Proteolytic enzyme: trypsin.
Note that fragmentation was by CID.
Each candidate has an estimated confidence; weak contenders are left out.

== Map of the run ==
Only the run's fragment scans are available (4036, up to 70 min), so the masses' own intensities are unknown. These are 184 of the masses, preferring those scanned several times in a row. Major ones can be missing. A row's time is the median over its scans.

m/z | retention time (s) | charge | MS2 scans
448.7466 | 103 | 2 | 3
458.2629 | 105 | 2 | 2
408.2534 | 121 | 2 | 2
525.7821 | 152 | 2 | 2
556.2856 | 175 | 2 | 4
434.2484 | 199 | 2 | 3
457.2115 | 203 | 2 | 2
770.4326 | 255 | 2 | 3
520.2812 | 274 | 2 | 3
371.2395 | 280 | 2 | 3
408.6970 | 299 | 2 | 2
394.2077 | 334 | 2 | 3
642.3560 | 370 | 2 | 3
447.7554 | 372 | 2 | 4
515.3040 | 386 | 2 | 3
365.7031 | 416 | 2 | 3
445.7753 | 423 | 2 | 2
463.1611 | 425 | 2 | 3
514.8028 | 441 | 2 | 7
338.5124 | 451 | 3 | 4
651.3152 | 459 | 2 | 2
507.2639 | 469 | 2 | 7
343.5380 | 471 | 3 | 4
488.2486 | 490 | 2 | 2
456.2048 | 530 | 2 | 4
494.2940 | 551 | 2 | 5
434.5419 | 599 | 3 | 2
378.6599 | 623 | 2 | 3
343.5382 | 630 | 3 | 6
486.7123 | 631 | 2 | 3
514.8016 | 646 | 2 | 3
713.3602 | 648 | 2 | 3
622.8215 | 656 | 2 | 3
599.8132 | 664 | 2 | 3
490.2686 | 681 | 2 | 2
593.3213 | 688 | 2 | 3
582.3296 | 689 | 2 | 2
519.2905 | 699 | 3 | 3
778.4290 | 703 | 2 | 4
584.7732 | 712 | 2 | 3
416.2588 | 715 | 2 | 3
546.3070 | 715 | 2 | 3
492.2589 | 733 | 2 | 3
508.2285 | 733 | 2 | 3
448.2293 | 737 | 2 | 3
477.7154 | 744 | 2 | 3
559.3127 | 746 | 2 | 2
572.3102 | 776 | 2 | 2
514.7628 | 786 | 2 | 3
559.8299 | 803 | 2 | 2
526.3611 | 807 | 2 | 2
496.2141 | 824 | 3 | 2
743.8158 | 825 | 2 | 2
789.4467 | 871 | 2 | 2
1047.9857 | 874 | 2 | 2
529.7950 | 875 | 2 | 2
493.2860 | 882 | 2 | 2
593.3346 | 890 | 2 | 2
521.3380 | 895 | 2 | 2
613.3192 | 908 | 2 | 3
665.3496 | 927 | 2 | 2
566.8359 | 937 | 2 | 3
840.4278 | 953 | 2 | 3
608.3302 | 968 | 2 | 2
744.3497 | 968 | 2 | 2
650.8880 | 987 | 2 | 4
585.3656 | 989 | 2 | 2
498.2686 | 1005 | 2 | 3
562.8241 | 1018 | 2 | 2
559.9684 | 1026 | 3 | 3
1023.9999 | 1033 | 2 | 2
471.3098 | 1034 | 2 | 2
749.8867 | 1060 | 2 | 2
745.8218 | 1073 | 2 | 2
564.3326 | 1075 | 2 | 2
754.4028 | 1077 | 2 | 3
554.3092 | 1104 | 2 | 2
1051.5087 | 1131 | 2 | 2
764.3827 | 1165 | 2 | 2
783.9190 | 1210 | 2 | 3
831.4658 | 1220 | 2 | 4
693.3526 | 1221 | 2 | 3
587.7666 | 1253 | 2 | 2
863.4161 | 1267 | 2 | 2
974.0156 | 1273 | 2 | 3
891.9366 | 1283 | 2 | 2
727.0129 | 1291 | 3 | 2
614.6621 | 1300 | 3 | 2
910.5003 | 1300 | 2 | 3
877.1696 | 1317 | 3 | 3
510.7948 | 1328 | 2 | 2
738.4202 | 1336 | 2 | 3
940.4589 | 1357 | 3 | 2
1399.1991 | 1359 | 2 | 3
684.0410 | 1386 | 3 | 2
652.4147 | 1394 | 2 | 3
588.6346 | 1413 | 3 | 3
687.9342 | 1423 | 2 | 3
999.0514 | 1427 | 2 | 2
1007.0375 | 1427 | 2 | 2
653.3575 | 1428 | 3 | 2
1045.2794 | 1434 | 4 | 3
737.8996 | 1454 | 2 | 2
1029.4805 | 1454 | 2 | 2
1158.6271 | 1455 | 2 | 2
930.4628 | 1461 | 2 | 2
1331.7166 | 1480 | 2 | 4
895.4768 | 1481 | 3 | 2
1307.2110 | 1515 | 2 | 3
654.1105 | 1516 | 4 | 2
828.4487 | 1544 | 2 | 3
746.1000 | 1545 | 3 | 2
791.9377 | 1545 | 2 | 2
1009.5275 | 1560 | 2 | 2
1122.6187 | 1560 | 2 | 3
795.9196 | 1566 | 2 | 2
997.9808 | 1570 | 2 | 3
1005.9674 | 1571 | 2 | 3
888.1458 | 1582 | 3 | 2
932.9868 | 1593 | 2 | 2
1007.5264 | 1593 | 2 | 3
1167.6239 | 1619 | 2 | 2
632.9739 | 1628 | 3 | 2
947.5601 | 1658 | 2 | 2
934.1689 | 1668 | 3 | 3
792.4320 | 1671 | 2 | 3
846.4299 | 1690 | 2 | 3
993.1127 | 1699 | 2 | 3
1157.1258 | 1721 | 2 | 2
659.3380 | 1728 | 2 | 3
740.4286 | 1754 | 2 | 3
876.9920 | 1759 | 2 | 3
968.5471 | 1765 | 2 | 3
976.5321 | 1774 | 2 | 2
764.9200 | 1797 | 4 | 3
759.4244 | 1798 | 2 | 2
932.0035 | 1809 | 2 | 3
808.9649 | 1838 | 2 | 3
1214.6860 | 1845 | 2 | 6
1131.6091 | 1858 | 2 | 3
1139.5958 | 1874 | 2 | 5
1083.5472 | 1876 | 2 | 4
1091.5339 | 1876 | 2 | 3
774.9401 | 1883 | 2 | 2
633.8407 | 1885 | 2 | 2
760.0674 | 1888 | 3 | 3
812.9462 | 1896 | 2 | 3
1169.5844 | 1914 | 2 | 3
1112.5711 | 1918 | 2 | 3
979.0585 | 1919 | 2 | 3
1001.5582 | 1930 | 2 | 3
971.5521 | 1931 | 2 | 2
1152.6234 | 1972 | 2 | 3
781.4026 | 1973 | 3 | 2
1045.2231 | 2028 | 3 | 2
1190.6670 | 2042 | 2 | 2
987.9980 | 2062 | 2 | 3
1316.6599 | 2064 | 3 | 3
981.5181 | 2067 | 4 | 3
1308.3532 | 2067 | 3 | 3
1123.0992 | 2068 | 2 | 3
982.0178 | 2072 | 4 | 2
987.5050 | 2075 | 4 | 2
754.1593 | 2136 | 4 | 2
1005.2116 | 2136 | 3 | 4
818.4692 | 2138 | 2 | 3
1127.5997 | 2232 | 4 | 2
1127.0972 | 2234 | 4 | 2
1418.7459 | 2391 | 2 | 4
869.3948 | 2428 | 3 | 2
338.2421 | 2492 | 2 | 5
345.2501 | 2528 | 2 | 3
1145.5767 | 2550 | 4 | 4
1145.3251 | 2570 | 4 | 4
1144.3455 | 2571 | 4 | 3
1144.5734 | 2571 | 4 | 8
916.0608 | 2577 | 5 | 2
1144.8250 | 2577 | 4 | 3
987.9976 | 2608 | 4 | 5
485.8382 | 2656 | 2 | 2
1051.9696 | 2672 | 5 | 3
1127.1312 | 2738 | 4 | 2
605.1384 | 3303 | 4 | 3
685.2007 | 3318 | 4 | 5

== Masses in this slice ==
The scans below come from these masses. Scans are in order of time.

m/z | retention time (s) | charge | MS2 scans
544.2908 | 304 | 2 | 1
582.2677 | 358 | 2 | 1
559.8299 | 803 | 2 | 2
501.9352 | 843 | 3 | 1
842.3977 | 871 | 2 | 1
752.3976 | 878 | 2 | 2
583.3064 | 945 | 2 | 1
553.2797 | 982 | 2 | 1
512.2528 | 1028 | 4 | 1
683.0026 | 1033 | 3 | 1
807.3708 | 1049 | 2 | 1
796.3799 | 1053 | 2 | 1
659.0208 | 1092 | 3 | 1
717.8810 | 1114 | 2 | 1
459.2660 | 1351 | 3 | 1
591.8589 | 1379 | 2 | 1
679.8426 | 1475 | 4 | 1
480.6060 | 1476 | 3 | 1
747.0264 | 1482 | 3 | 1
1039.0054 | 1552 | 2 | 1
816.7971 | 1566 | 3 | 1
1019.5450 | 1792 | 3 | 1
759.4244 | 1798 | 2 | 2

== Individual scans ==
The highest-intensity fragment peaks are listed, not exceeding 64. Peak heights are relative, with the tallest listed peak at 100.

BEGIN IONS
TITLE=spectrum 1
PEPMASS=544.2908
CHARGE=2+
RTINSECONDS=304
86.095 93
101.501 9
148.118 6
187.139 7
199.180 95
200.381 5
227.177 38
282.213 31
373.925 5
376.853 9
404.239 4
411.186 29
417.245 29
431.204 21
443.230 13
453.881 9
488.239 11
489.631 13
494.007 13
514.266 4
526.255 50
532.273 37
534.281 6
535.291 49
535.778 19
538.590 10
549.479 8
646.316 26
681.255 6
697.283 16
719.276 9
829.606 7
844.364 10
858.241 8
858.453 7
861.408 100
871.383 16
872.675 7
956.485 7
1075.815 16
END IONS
Ion assignments:
m/z 417.245: y4
m/z 532.273: y5 +D
m/z 646.316: y6 +N
m/z 861.408: y8 +TN
m/z 431.204: y8²⁺
m/z 227.177: b2 +LL
m/z 514.266: y5-H2O
m/z 956.485: y9-H2O
m/z 199.180: a2
m/z 535.291: parent-H2O²⁺
m/z 535.778: parent-NH3²⁺
m/z 86.095: Imm-L/I
Sequences that fit:
1) LLTNNDGNVK, fairly confident

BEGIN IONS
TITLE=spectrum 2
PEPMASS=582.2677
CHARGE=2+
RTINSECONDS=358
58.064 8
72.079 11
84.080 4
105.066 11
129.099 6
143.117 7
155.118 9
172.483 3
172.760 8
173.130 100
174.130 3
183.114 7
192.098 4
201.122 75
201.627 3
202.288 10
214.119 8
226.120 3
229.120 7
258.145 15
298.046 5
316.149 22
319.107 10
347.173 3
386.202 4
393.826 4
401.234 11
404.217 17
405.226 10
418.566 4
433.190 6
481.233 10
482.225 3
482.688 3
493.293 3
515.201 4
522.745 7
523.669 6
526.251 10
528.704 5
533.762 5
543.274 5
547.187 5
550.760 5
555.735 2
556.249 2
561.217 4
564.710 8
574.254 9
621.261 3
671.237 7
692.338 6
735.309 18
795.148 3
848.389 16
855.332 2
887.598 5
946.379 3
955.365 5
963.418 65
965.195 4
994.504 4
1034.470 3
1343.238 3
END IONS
Ion assignments:
m/z 404.217: y3 +QEK
m/z 621.261: y5 +NC
m/z 735.309: y6 +N
m/z 848.389: y7 +L
m/z 963.418: y8 +D
m/z 201.122: b2 +TV
m/z 316.149: b3 +D
m/z 543.274: b5 +LN
m/z 258.145: y2-H2O
m/z 386.202: y3-H2O
m/z 946.379: y8-NH3
m/z 522.745: y9-H2O²⁺
m/z 183.114: b2-H2O
m/z 526.251: b5-NH3
m/z 173.130: a2
m/z 72.079: Imm-V
m/z 84.080: Imm-K-NH3
Sequences that fit:
1) TVDLNNCQEK, fairly confident

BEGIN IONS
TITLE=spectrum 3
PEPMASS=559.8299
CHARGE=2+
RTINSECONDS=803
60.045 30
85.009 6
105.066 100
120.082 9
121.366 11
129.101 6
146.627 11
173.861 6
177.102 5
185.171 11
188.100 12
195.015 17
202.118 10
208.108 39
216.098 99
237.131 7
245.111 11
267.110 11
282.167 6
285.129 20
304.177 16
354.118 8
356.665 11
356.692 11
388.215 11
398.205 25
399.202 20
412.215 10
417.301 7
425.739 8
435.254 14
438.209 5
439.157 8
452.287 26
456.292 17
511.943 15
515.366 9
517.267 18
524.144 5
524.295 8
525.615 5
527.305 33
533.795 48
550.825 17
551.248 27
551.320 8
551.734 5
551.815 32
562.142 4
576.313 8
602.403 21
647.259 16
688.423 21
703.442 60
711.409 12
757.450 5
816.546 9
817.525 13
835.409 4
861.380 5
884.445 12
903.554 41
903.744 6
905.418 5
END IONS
Ion assignments:
m/z 515.366: y4
m/z 602.403: y5 +S
m/z 703.442: y6 +T
m/z 816.546: y7 +L
m/z 903.554: y8 +S
m/z 452.287: y8²⁺
m/z 216.098: b2 +SQ
m/z 517.267: b5 +SLT
m/z 129.101: y1-H2O
m/z 398.205: b4-H2O
m/z 60.045: a1
m/z 188.100: a2
m/z 550.825: parent-H2O²⁺
m/z 551.320: parent-NH3²⁺
m/z 456.292: internal-SVIR
Sequences that fit:
1) SQSLTSVIRK, confident

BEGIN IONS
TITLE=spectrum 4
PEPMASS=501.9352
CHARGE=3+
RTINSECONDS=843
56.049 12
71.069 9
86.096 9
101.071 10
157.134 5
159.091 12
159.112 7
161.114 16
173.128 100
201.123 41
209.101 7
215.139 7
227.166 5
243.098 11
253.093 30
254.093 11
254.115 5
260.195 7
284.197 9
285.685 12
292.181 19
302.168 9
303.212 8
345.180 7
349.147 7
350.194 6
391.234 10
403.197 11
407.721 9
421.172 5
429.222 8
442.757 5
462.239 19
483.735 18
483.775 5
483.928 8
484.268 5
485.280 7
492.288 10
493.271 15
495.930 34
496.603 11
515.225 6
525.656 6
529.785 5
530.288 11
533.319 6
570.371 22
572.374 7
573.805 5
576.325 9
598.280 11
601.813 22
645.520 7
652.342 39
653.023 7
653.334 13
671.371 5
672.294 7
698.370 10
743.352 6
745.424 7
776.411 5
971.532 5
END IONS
Ion assignments:
m/z 303.212: y2 +KR
m/z 570.371: y5 +PAV
m/z 285.685: y5²⁺
m/z 442.757: y7²⁺ +WQ
m/z 971.532: y8 +S
m/z 529.785: y9²⁺ +S
m/z 601.813: y11²⁺ +GS
m/z 652.342: y12²⁺ +T
m/z 201.123: b2 +SL
m/z 302.168: b3 +T
m/z 173.128: a2
m/z 495.930: parent-H2O³⁺
m/z 215.139: internal-LT
m/z 86.096: Imm-L/I
m/z 101.071: Imm-Q
m/z 159.091: Imm-W
Sequences that fit:
1) SLTGSSSWQPAVKR, confident

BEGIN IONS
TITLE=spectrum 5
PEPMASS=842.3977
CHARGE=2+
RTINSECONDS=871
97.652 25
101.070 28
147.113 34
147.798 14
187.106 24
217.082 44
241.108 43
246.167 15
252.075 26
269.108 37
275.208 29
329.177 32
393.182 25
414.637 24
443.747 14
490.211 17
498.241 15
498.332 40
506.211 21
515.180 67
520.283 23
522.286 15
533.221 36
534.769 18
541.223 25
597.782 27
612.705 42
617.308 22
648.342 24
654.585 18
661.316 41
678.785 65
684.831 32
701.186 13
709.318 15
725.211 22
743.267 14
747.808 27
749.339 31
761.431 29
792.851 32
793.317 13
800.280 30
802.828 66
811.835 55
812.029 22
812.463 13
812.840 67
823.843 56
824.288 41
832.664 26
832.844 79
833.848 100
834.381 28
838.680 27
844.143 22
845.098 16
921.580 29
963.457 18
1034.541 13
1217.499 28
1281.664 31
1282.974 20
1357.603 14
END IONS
Ion assignments:
m/z 147.113: y1 +K
m/z 275.208: y2 +K
m/z 520.283: y4 +MN
m/z 648.342: y5 +Q
m/z 761.431: y6 +L
m/z 1034.541: y8 +LC[+57.0215]
m/z 597.782: y9²⁺ +C[+57.0215]
m/z 684.831: y11²⁺ +SS
m/z 749.339: y12²⁺ +E
m/z 792.851: y13²⁺ +S
m/z 187.106: b2 +VS
m/z 490.211: b5 +ESS
m/z 101.070: Imm-Q
Sequences that fit:
1) VSESSC[+57.0215]LC[+57.0215]LQMNKK, confident

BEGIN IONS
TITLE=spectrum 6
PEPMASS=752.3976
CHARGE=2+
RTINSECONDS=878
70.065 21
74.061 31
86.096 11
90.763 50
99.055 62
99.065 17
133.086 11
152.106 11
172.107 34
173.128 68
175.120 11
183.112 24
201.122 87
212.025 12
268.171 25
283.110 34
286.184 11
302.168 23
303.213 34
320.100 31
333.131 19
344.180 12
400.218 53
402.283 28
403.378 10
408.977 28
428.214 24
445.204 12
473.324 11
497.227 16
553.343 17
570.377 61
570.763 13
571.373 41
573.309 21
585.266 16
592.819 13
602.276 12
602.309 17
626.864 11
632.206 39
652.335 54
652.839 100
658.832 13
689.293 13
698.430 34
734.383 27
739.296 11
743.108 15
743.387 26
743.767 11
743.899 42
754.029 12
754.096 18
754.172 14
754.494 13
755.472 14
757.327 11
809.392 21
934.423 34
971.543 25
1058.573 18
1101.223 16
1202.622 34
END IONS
The same neutral mass as scan 4, at another charge. Shared peaks include that scan's b2, b3, y2, y5, y8 and y12²⁺.
Ion assignments:
m/z 175.120: y1 +R
m/z 303.213: y2 +K
m/z 402.283: y3 +V
m/z 473.324: y4 +A
m/z 570.377: y5 +P
m/z 698.430: y6 +Q
m/z 971.543: y8 +SW
m/z 1058.573: y9 +S
m/z 573.309: y10²⁺ +S
m/z 1202.622: y11 +G
m/z 652.335: y12²⁺ +T
m/z 201.122: b2 +SL
m/z 302.168: b3 +T
m/z 934.423: b9
m/z 286.184: y2-NH3
m/z 553.343: y5-NH3
m/z 592.819: y11-H2O²⁺
m/z 183.112: b2-H2O
m/z 428.214: b5-H2O
m/z 602.276: b7-H2O
m/z 173.128: a2
m/z 743.387: parent-H2O²⁺
m/z 743.899: parent-NH3²⁺
m/z 70.065: Imm-P
m/z 74.061: Imm-T
m/z 86.096: Imm-L/I
Sequences that fit:
1) SLTGSSSWQPAVKR, confident

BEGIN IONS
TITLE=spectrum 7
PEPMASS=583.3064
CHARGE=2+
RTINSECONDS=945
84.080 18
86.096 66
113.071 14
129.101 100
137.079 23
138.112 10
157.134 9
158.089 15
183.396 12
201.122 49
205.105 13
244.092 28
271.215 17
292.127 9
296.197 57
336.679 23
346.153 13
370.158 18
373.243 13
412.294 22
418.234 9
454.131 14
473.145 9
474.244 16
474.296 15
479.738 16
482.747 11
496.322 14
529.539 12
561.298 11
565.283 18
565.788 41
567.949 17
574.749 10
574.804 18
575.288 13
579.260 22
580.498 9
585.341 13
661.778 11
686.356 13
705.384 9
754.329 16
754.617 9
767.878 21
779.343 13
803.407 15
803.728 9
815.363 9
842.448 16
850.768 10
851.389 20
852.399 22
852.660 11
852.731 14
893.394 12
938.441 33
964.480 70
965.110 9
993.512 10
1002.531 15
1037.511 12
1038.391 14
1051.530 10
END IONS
Ion assignments:
m/z 754.329: y6
m/z 938.441: y8 +AL
m/z 1037.511: y9 +V
m/z 412.294: b4
m/z 158.089: y1-NH3
m/z 496.322: b5-NH3
m/z 842.448: b8-H2O
m/z 271.215: a3
m/z 574.804: parent-NH3²⁺
m/z 84.080: Imm-K-NH3
m/z 86.096: Imm-L/I
Sequences that fit:
1) KVALTDMTMR, fairly confident

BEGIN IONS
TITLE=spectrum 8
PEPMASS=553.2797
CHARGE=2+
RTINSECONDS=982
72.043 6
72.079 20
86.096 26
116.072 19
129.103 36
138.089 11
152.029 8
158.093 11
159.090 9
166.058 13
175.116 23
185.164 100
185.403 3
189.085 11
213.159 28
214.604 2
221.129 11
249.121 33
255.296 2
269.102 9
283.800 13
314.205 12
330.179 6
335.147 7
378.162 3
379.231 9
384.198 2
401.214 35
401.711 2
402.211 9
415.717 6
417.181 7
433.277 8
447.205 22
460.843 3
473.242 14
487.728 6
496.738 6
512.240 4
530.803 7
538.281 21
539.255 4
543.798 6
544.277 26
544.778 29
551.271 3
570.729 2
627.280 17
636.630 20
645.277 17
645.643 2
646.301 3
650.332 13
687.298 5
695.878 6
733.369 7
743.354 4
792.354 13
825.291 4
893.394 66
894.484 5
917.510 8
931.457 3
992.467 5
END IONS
Ion assignments:
m/z 175.116: y1 +R
m/z 401.214: y3 +PE
m/z 645.277: y5 +ED
m/z 792.354: y6 +F
m/z 893.394: y7 +T
m/z 447.205: y7²⁺
m/z 992.467: y8 +V
m/z 496.738: y8²⁺
m/z 213.159: b2 +LV
m/z 314.205: b3 +T
m/z 931.457: b8
m/z 158.093: y1-NH3
m/z 627.280: y5-H2O
m/z 487.728: y8-H2O²⁺
m/z 185.164: a2
m/z 544.277: parent-H2O²⁺
m/z 221.129: internal-TF-CO
m/z 249.121: internal-TF
m/z 72.079: Imm-V
m/z 86.096: Imm-L/I
m/z 544.778: parent-H2O²⁺ M+1
Sequences that fit:
1) LVTFEDPER, confident

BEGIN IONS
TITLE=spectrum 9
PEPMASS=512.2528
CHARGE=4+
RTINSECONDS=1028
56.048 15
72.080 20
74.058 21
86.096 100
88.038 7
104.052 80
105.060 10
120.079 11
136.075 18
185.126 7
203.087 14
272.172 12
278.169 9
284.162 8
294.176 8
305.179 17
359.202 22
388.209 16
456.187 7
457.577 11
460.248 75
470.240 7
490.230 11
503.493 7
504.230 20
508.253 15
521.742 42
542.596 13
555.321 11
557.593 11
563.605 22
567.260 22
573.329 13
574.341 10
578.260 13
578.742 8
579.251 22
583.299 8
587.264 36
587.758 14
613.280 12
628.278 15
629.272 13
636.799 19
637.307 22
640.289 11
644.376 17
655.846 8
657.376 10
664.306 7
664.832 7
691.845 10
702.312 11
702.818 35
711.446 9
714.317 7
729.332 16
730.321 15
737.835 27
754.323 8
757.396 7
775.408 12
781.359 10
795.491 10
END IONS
Ion assignments:
m/z 272.172: y2 +PR
m/z 359.202: y3 +S
m/z 460.248: y4 +T
m/z 573.329: y5 +L
m/z 644.376: y6 +A
m/z 775.408: y7 +M
m/z 388.209: y7²⁺
m/z 555.321: y5-H2O
m/z 278.169: y5-H2O²⁺
m/z 757.396: y7-H2O
m/z 504.230: b10-H2O²⁺
m/z 72.080: Imm-V
m/z 86.096: Imm-L/I
m/z 104.052: Imm-M
Sequences that fit:
1) [-17.0265]-QQHGPSHQAAM[+15.9949]VMALTSPR, leaning
2) [-17.0265]-QQHGPSHQAAMVM[+15.9949]ALTSPR, doubtful
Same sequence; the site is what is uncertain.

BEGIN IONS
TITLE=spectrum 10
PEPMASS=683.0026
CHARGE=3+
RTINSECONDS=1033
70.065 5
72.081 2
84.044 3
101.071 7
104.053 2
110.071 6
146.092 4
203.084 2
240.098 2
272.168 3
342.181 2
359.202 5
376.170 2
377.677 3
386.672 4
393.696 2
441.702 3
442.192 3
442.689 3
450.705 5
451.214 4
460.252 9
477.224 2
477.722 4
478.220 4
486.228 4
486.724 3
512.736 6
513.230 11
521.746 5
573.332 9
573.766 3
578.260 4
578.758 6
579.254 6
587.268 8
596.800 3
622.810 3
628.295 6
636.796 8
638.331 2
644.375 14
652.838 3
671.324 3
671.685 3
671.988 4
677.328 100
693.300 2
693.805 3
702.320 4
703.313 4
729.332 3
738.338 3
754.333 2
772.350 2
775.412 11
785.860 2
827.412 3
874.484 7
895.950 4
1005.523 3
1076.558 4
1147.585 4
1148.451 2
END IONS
Ion assignments:
m/z 272.168: y2 +PR
m/z 359.202: y3 +S
m/z 460.252: y4 +T
m/z 573.332: y5 +L
m/z 644.375: y6 +A
m/z 775.412: y7 +M
m/z 874.484: y8 +V
m/z 1005.523: y9 +M
m/z 1076.558: y10 +A
m/z 1147.585: y11 +A
m/z 638.331: y12²⁺ +Q
m/z 827.412: y16²⁺
m/z 895.950: y17²⁺ +H
m/z 451.214: b4
m/z 772.350: b7 +PSH
m/z 386.672: b7²⁺
m/z 450.705: b8²⁺ +Q
m/z 486.228: b9²⁺ +A
m/z 521.746: b10²⁺ +A
m/z 587.268: b11²⁺ +M
m/z 636.796: b12²⁺ +V
m/z 702.320: b13²⁺ +M
m/z 342.181: y3-NH3
m/z 240.098: b2-NH3
m/z 376.170: b3-H2O
m/z 754.333: b7-H2O
m/z 377.677: b7-H2O²⁺
m/z 441.702: b8-H2O²⁺
m/z 442.192: b8-NH3²⁺
m/z 477.224: b9-H2O²⁺
m/z 512.736: b10-H2O²⁺
m/z 513.230: b10-NH3²⁺
m/z 578.260: b11-H2O²⁺
m/z 578.758: b11-NH3²⁺
m/z 628.295: b12-NH3²⁺
m/z 693.300: b13-H2O²⁺
m/z 693.805: b13-NH3²⁺
m/z 729.332: b14-NH3²⁺
m/z 785.860: b15-NH3²⁺
m/z 101.071: a1
m/z 677.328: parent-NH3³⁺
m/z 203.084: internal-AM
m/z 70.065: Imm-P
m/z 72.081: Imm-V
m/z 84.044: Imm-Q-NH3
m/z 104.053: Imm-M
m/z 110.071: Imm-H
m/z 579.254: b11-NH3²⁺ M+1
Sequences that fit:
1) QQHGPSHQAAMVMALTSPR, confident

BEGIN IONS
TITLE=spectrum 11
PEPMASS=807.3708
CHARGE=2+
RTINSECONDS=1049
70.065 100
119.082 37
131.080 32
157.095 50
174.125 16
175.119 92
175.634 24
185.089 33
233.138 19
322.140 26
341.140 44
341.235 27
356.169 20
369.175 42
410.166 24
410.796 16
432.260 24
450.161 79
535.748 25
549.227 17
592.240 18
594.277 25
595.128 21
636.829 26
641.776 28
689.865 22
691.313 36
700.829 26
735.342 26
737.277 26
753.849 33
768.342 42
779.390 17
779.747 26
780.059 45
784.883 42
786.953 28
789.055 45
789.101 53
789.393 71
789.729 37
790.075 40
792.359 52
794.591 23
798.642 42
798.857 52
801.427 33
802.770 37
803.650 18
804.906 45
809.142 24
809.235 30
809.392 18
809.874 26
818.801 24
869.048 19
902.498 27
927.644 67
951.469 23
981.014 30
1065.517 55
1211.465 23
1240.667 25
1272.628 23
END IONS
Ion assignments:
m/z 175.119: y1 +R
m/z 432.260: y4 +GSL
m/z 1065.517: y9
m/z 735.342: y13²⁺
m/z 450.161: b5
m/z 549.227: b6 +V
m/z 691.313: y12-NH3²⁺
m/z 798.857: parent-NH3²⁺
m/z 70.065: Imm-P
Sequences that fit:
1) GSAPDVPMQNYGSLR with a sodium ion in place of a proton (+21.982 Da); the site is not settled, tentative

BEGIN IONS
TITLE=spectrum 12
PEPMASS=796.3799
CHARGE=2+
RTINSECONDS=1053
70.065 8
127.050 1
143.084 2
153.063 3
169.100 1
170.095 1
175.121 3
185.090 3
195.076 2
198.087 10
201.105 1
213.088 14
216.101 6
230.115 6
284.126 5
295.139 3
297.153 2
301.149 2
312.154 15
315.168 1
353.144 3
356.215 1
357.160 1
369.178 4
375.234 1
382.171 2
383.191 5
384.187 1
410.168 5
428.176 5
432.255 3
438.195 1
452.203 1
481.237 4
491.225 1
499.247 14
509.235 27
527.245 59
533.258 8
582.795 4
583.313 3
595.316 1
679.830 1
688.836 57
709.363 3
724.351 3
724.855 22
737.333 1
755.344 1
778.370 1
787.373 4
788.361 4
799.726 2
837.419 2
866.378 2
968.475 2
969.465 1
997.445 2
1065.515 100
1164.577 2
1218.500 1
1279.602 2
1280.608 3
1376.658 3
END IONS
Ion assignments:
m/z 175.121: y1 +R
m/z 375.234: y3 +SL
m/z 432.255: y4 +G
m/z 595.316: y5 +Y
m/z 709.363: y6 +N
m/z 837.419: y7 +Q
m/z 968.475: y8 +M
m/z 1065.515: y9 +P
m/z 533.258: y9²⁺
m/z 1164.577: y10 +V
m/z 582.795: y10²⁺
m/z 1279.602: y11 +D
m/z 1376.658: y12 +P
m/z 688.836: y12²⁺
m/z 724.351: y13²⁺ +A
m/z 216.101: b3 +GSA
m/z 428.176: b5 +PD
m/z 527.245: b6 +V
m/z 755.344: b8 +PM
m/z 997.445: b10 +QN
m/z 679.830: y12-H2O²⁺
m/z 127.050: b2-H2O
m/z 198.087: b3-H2O
m/z 295.139: b4-H2O
m/z 410.168: b5-H2O
m/z 509.235: b6-H2O
m/z 737.333: b8-H2O
m/z 866.378: b9-NH3
m/z 499.247: a6
m/z 787.373: parent-H2O²⁺
m/z 185.090: internal-PD-CO
m/z 213.088: internal-PD
m/z 312.154: internal-PDV
m/z 357.160: internal-PMQ
m/z 383.191: internal-APDV
m/z 70.065: Imm-P
m/z 1280.608: y11 M+1
Sequences that fit:
1) GSAPDVPMQNYGSLR, confident

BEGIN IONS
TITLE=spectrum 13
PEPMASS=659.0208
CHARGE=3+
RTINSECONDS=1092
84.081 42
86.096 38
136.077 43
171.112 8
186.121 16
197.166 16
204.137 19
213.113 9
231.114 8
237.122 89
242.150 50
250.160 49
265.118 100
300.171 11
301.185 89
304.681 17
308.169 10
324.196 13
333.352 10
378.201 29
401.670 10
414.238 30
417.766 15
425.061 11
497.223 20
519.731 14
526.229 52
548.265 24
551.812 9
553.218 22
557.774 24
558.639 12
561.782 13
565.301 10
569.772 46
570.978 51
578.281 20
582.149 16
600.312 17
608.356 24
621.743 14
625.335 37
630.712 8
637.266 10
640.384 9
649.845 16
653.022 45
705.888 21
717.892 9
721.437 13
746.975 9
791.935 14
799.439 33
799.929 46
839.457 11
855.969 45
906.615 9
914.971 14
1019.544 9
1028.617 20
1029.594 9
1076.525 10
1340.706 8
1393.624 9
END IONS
Ion assignments:
m/z 204.137: y2 +GK
m/z 301.185: y3 +P
m/z 608.356: y6 +HGL
m/z 304.681: y6²⁺
m/z 721.437: y7 +L
m/z 417.766: y8²⁺ +I
m/z 1028.617: y10 +GH
m/z 717.892: y13²⁺ +DYK
m/z 799.439: y14²⁺ +Y
m/z 855.969: y15²⁺ +L
m/z 625.335: y16³⁺ +Y
m/z 265.118: b2 +TY
m/z 378.201: b3 +L
m/z 914.971: b16²⁺
m/z 237.122: a2
m/z 653.022: parent-H2O³⁺
m/z 171.112: internal-GL
m/z 84.081: Imm-K-NH3
m/z 86.096: Imm-L/I
m/z 136.077: Imm-Y
Sequences that fit:
1) TYLYDYKGHILHGLPGK, confident

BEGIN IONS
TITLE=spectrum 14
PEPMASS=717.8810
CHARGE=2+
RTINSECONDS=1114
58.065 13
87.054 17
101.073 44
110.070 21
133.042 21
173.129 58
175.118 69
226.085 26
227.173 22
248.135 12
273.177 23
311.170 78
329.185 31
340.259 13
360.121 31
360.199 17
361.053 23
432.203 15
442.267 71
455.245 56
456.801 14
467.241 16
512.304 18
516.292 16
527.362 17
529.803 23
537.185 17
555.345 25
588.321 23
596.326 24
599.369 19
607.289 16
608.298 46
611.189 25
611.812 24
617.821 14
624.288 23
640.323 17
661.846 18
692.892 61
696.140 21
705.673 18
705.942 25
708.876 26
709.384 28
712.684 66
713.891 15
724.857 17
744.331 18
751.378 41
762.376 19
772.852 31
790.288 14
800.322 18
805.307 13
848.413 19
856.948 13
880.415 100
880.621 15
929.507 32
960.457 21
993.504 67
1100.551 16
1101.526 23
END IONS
Ion assignments:
m/z 175.118: y1 +R
m/z 751.378: y6
m/z 880.415: y7 +E
m/z 993.504: y8 +L
m/z 617.821: y10²⁺ +QL
m/z 329.185: b3 +LSQ
m/z 442.267: b4 +L
m/z 555.345: b5 +L
m/z 432.203: y7-NH3²⁺
m/z 929.507: y8-CH4SO
m/z 311.170: b3-H2O
m/z 173.129: a2
m/z 708.876: parent-H2O²⁺
m/z 709.384: parent-NH3²⁺
Sequences that fit:
1) LSQLLESTM[+15.9949]QIR, confident

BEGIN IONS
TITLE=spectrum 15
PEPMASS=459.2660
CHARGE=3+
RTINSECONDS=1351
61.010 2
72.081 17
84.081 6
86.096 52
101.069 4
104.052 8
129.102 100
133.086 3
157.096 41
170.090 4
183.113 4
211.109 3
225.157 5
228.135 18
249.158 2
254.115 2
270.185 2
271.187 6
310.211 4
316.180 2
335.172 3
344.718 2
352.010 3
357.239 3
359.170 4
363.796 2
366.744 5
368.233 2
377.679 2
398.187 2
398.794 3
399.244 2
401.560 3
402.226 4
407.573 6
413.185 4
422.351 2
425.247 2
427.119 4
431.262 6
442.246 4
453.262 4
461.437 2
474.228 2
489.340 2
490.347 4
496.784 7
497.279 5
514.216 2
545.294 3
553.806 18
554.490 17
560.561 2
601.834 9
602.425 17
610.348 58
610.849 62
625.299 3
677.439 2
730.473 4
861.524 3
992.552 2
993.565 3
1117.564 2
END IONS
Ion assignments:
m/z 489.340: y4
m/z 602.425: y5 +I
m/z 730.473: y6 +Q
m/z 861.524: y7 +M
m/z 431.262: y7²⁺
m/z 992.552: y8 +M
m/z 496.784: y8²⁺
m/z 553.806: y9²⁺ +N
m/z 610.348: y10²⁺ +L
m/z 157.096: b2 +GV
m/z 270.185: b3 +L
m/z 545.294: y9-NH3²⁺
m/z 601.834: y10-NH3²⁺
m/z 129.102: a2
m/z 453.262: parent-H2O³⁺
m/z 228.135: internal-LN
m/z 72.081: Imm-V
m/z 84.081: Imm-K-NH3
m/z 86.096: Imm-L/I
m/z 101.069: Imm-Q
m/z 104.052: Imm-M
m/z 610.849: y10²⁺ M+1
Sequences that fit:
1) GVLNMMQITIKK, confident

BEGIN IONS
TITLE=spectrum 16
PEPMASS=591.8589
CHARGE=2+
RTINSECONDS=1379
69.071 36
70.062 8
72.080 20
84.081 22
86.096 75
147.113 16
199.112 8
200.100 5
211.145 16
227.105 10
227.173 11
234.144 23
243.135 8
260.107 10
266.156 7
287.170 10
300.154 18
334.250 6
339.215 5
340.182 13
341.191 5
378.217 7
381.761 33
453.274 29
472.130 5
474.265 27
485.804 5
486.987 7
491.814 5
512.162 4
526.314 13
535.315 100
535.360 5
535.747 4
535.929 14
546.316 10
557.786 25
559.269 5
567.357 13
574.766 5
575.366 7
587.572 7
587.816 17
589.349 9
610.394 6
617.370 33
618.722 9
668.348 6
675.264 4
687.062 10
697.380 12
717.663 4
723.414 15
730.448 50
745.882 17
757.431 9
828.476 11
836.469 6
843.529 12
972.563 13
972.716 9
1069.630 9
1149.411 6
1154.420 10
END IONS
Ion assignments:
m/z 147.113: y1 +K
m/z 234.144: y2 +S
m/z 546.316: y5 +QAI
m/z 617.370: y6 +A
m/z 730.448: y7 +I
m/z 843.529: y8 +I
m/z 972.563: y9 +E
m/z 1069.630: y10 +P
m/z 535.315: y10²⁺
m/z 211.145: b2 +IP
m/z 340.182: b3 +E
m/z 453.274: b4 +I
m/z 526.314: y10-H2O²⁺
m/z 243.135: internal-EI
m/z 70.062: Imm-P
m/z 84.081: Imm-K-NH3
m/z 86.096: Imm-L/I
Sequences that fit:
1) IPEIIAQAISK, confident

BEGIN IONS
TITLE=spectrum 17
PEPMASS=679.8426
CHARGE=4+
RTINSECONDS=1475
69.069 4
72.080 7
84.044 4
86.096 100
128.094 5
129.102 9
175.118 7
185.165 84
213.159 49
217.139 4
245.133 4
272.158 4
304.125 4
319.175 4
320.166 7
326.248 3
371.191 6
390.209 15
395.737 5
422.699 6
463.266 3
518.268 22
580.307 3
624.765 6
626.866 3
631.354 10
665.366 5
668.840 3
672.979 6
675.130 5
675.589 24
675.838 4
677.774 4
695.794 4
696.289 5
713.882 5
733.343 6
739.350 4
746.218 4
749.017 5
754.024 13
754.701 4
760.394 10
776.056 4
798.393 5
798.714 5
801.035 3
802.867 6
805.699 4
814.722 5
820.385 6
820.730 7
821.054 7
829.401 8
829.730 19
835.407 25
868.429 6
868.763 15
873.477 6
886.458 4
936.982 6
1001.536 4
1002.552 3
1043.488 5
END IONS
Ion assignments: -
Sequences that fit: not identified

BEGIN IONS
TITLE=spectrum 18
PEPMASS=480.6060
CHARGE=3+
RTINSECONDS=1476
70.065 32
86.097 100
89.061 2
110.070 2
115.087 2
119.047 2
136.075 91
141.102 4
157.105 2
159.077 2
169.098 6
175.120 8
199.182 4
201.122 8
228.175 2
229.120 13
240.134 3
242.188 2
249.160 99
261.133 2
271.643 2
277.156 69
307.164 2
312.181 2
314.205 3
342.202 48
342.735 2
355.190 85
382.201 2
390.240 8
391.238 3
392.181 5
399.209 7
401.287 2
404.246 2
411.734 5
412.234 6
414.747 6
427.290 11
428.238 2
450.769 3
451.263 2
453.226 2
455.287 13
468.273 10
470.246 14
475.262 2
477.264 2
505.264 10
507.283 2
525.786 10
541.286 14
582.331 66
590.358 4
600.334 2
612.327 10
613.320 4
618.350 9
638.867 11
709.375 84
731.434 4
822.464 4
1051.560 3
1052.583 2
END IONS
Ion assignments:
m/z 175.120: y1 +R
m/z 312.181: y2 +H
m/z 399.209: y3 +S
m/z 470.246: y4 +A
m/z 541.286: y5 +A
m/z 612.327: y6 +A
m/z 709.375: y7 +P
m/z 355.190: y7²⁺
m/z 822.464: y8 +L
m/z 411.734: y8²⁺
m/z 468.273: y9²⁺ +L
m/z 525.786: y10²⁺ +D
m/z 582.331: y11²⁺ +L
m/z 638.867: y12²⁺ +L
m/z 277.156: b2 +YL
m/z 390.240: b3 +L
m/z 505.264: b4 +D
m/z 618.350: b5 +L
m/z 731.434: b6 +L
m/z 453.226: y4-NH3
m/z 600.334: b5-H2O
m/z 249.160: a2
m/z 590.358: a5
m/z 141.102: internal-PA-CO
m/z 159.077: internal-AS
m/z 169.098: internal-PA
m/z 201.122: internal-LD-CO
m/z 229.120: internal-LD
m/z 240.134: internal-PAA
m/z 342.202: internal-LLD
m/z 455.287: internal-LLDL
m/z 70.065: Imm-P
m/z 86.097: Imm-L/I
m/z 110.070: Imm-H
m/z 136.075: Imm-Y
Sequences that fit:
1) YLLDLLPAAASHR, confident

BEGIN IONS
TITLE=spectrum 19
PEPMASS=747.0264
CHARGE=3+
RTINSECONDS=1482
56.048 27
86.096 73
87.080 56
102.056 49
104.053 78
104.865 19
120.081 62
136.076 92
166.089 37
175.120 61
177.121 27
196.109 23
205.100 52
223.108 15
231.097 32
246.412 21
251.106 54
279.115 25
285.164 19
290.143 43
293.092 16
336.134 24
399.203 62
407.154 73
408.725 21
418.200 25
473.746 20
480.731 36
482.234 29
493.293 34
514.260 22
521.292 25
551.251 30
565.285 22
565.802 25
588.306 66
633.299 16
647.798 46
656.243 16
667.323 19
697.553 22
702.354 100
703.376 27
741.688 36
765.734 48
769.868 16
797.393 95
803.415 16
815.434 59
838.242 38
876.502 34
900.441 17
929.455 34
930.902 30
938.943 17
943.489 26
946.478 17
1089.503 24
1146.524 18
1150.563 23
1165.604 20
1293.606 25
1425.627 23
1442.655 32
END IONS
Ion assignments:
m/z 175.120: y1 +R
m/z 290.143: y2 +D
m/z 418.200: y3 +Q
m/z 588.306: y5 +GL
m/z 702.354: y6 +N
m/z 815.434: y7 +L
m/z 946.478: y8 +M
m/z 473.746: y8²⁺
m/z 1150.563: y10 +GF
m/z 1442.655: y12 +YE
m/z 797.393: b6
m/z 399.203: b6²⁺
m/z 480.731: b7²⁺ +Y
m/z 1089.503: b8 +E
m/z 1146.524: b9 +G
m/z 1293.606: b10 +F
m/z 514.260: y4-NH3
m/z 929.455: y8-NH3
m/z 1425.627: y12-NH3
m/z 769.868: y13-H2O²⁺
m/z 279.115: internal-FM
m/z 336.134: internal-GFM
m/z 407.154: internal-NYE
m/z 86.096: Imm-L/I
m/z 102.056: Imm-E
m/z 104.053: Imm-M
m/z 120.081: Imm-F
m/z 136.076: Imm-Y
Sequences that fit:
1) RSYLYNYEGFMLNGLQDR, leaning

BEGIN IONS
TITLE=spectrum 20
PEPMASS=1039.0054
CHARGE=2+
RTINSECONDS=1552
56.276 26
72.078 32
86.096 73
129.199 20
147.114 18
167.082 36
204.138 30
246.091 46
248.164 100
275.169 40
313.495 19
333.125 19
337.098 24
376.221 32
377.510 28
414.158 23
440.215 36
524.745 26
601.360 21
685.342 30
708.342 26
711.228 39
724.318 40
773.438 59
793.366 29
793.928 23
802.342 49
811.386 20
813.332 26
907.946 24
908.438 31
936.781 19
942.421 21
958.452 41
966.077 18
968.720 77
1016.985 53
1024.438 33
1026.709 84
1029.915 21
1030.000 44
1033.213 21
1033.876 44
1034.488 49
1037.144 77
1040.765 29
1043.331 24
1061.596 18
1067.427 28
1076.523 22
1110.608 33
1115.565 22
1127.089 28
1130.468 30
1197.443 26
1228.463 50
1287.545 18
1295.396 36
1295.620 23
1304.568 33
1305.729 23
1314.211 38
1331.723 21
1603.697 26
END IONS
Ion assignments:
m/z 147.114: y1 +K
m/z 248.164: y2 +T
m/z 811.386: y7
m/z 958.452: y8 +F
m/z 685.342: y12²⁺
m/z 907.946: y16²⁺
m/z 376.221: b3 +VYL
m/z 708.342: b6 +MNS
m/z 1603.697: b14
m/z 1030.000: parent-H2O²⁺
m/z 333.125: internal-MNS
m/z 72.078: Imm-V
m/z 86.096: Imm-L/I
Sequences that fit:
1) VYLMNSPNTVFPSDIITK + a potassium ion in place of a proton (+37.956 Da) (site open), tentative

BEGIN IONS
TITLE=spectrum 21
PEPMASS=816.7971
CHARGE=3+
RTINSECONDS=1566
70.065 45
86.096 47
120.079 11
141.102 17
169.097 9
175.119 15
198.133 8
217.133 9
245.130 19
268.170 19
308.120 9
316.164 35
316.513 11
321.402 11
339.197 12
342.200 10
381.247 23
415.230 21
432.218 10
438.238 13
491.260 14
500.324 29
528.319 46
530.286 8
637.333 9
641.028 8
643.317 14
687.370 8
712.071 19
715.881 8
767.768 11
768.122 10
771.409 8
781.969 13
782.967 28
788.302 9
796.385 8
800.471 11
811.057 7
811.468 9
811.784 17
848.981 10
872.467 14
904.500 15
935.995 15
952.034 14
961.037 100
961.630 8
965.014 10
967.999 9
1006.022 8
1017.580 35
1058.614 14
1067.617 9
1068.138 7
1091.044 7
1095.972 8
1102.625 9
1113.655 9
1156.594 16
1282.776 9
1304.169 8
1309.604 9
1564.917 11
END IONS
Ion assignments:
m/z 175.119: y1 +R
m/z 432.218: y3 +EQ
m/z 643.317: y5 +NP
m/z 771.409: y6 +K
m/z 872.467: y7 +T
m/z 1113.655: y9 +IK
m/z 1564.917: y13
m/z 782.967: y13²⁺
m/z 961.037: y16²⁺ +PQM
m/z 1017.580: y17²⁺ +L
m/z 1102.625: y19²⁺ +AV
m/z 245.130: b2 +FP
m/z 316.164: b3 +A
m/z 415.230: b4 +V
m/z 528.319: b5 +L
m/z 1058.614: y18-NH3²⁺
m/z 952.034: b17-NH3²⁺
m/z 217.133: a2
m/z 500.324: a5
m/z 141.102: internal-PA-CO
m/z 169.097: internal-PA
m/z 381.247: internal-PAVL
m/z 70.065: Imm-P
m/z 86.096: Imm-L/I
m/z 120.079: Imm-F
Sequences that fit:
1) FPAVLPQMPLQLIKTKNPEQR, confident

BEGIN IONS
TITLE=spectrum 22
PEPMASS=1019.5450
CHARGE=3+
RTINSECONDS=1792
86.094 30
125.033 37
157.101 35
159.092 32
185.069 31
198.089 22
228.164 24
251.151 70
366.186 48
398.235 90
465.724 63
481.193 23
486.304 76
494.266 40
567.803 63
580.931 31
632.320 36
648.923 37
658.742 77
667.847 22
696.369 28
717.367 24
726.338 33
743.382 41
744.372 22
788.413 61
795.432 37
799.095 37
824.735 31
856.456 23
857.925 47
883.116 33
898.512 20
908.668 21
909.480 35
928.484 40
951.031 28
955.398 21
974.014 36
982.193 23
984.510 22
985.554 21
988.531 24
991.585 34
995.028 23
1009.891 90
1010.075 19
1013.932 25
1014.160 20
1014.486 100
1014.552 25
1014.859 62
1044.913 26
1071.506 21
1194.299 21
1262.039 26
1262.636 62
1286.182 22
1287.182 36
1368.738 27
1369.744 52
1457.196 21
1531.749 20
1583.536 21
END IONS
Ion assignments:
m/z 486.304: y4
m/z 1368.738: y12
m/z 251.151: b2 +IH
m/z 494.266: b4 +DK
m/z 567.803: b9²⁺
m/z 632.320: b10²⁺ +E
m/z 667.847: b11²⁺ +A
m/z 788.413: b14²⁺ +AVA
m/z 985.554: b18²⁺
m/z 1286.182: b23²⁺
m/z 744.372: b13-NH3²⁺
m/z 86.094: Imm-L/I
m/z 159.092: Imm-W
Sequences that fit:
1) IHDKNLNIWEAAVALPLAFHSVMPNKK, fairly confident

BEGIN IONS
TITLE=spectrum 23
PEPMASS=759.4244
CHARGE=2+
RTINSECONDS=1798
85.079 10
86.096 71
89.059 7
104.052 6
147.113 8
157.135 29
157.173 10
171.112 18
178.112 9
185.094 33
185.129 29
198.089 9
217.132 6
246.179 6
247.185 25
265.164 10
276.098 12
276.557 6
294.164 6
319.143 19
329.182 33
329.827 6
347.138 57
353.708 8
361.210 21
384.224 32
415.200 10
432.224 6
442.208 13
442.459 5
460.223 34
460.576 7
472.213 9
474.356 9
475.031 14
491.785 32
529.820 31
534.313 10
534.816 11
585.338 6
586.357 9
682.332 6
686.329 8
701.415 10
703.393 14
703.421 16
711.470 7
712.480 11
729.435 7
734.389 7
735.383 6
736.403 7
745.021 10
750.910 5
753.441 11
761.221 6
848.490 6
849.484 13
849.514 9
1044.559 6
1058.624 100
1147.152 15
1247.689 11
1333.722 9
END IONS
Ion assignments:
m/z 147.113: y1 +K
m/z 246.179: y2 +V
m/z 361.210: y3 +D
m/z 701.415: y6 +NII
m/z 1058.624: y9 +PFL
m/z 529.820: y9²⁺
m/z 1333.722: y12 +SGM
m/z 185.129: b2 +IA
m/z 329.182: b4 +SG
m/z 460.223: b5 +M
m/z 1044.559: b10
m/z 442.208: b5-H2O
m/z 686.329: b7-H2O
m/z 157.135: a2
m/z 750.910: parent-NH3²⁺
m/z 347.138: internal-ASGM
m/z 585.338: internal-PFLNI
m/z 86.096: Imm-L/I
m/z 104.052: Imm-M
Sequences that fit:
1) IASGMPFLNIIDVK, confident

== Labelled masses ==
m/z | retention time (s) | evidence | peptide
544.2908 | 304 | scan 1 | LLTNNDGNVK
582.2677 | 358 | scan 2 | TVDLNNCQEK
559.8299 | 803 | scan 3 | SQSLTSVIRK
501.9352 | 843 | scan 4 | SLTGSSSWQPAVKR
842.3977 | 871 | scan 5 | VSESSC[+57.0215]LC[+57.0215]LQMNKK
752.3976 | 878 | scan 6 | SLTGSSSWQPAVKR
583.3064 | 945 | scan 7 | KVALTDMTMR
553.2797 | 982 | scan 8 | LVTFEDPER
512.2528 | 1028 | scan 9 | [-17.0265]-QQHGPSHQAAM[+15.9949]VMALTSPR (uncertain)
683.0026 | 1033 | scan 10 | QQHGPSHQAAMVMALTSPR
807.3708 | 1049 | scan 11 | GSAPDVPMQNYGSLR with a sodium ion in place of a proton (+21.982 Da); the site is not settled (only a guess)
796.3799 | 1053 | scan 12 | GSAPDVPMQNYGSLR
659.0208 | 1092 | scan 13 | TYLYDYKGHILHGLPGK
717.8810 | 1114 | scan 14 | LSQLLESTM[+15.9949]QIR
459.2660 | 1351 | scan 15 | GVLNMMQITIKK
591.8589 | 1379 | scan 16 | IPEIIAQAISK
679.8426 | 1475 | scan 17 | unassigned
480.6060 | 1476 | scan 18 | YLLDLLPAAASHR
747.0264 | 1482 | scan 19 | RSYLYNYEGFMLNGLQDR (uncertain)
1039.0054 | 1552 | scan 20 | VYLMNSPNTVFPSDIITK and a potassium ion in place of a proton (+37.956 Da), position not fixed by the fragments (only a guess)
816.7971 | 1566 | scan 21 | FPAVLPQMPLQLIKTKNPEQR
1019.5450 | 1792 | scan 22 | IHDKNLNIWEAAVALPLAFHSVMPNKK
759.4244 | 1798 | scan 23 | IASGMPFLNIIDVK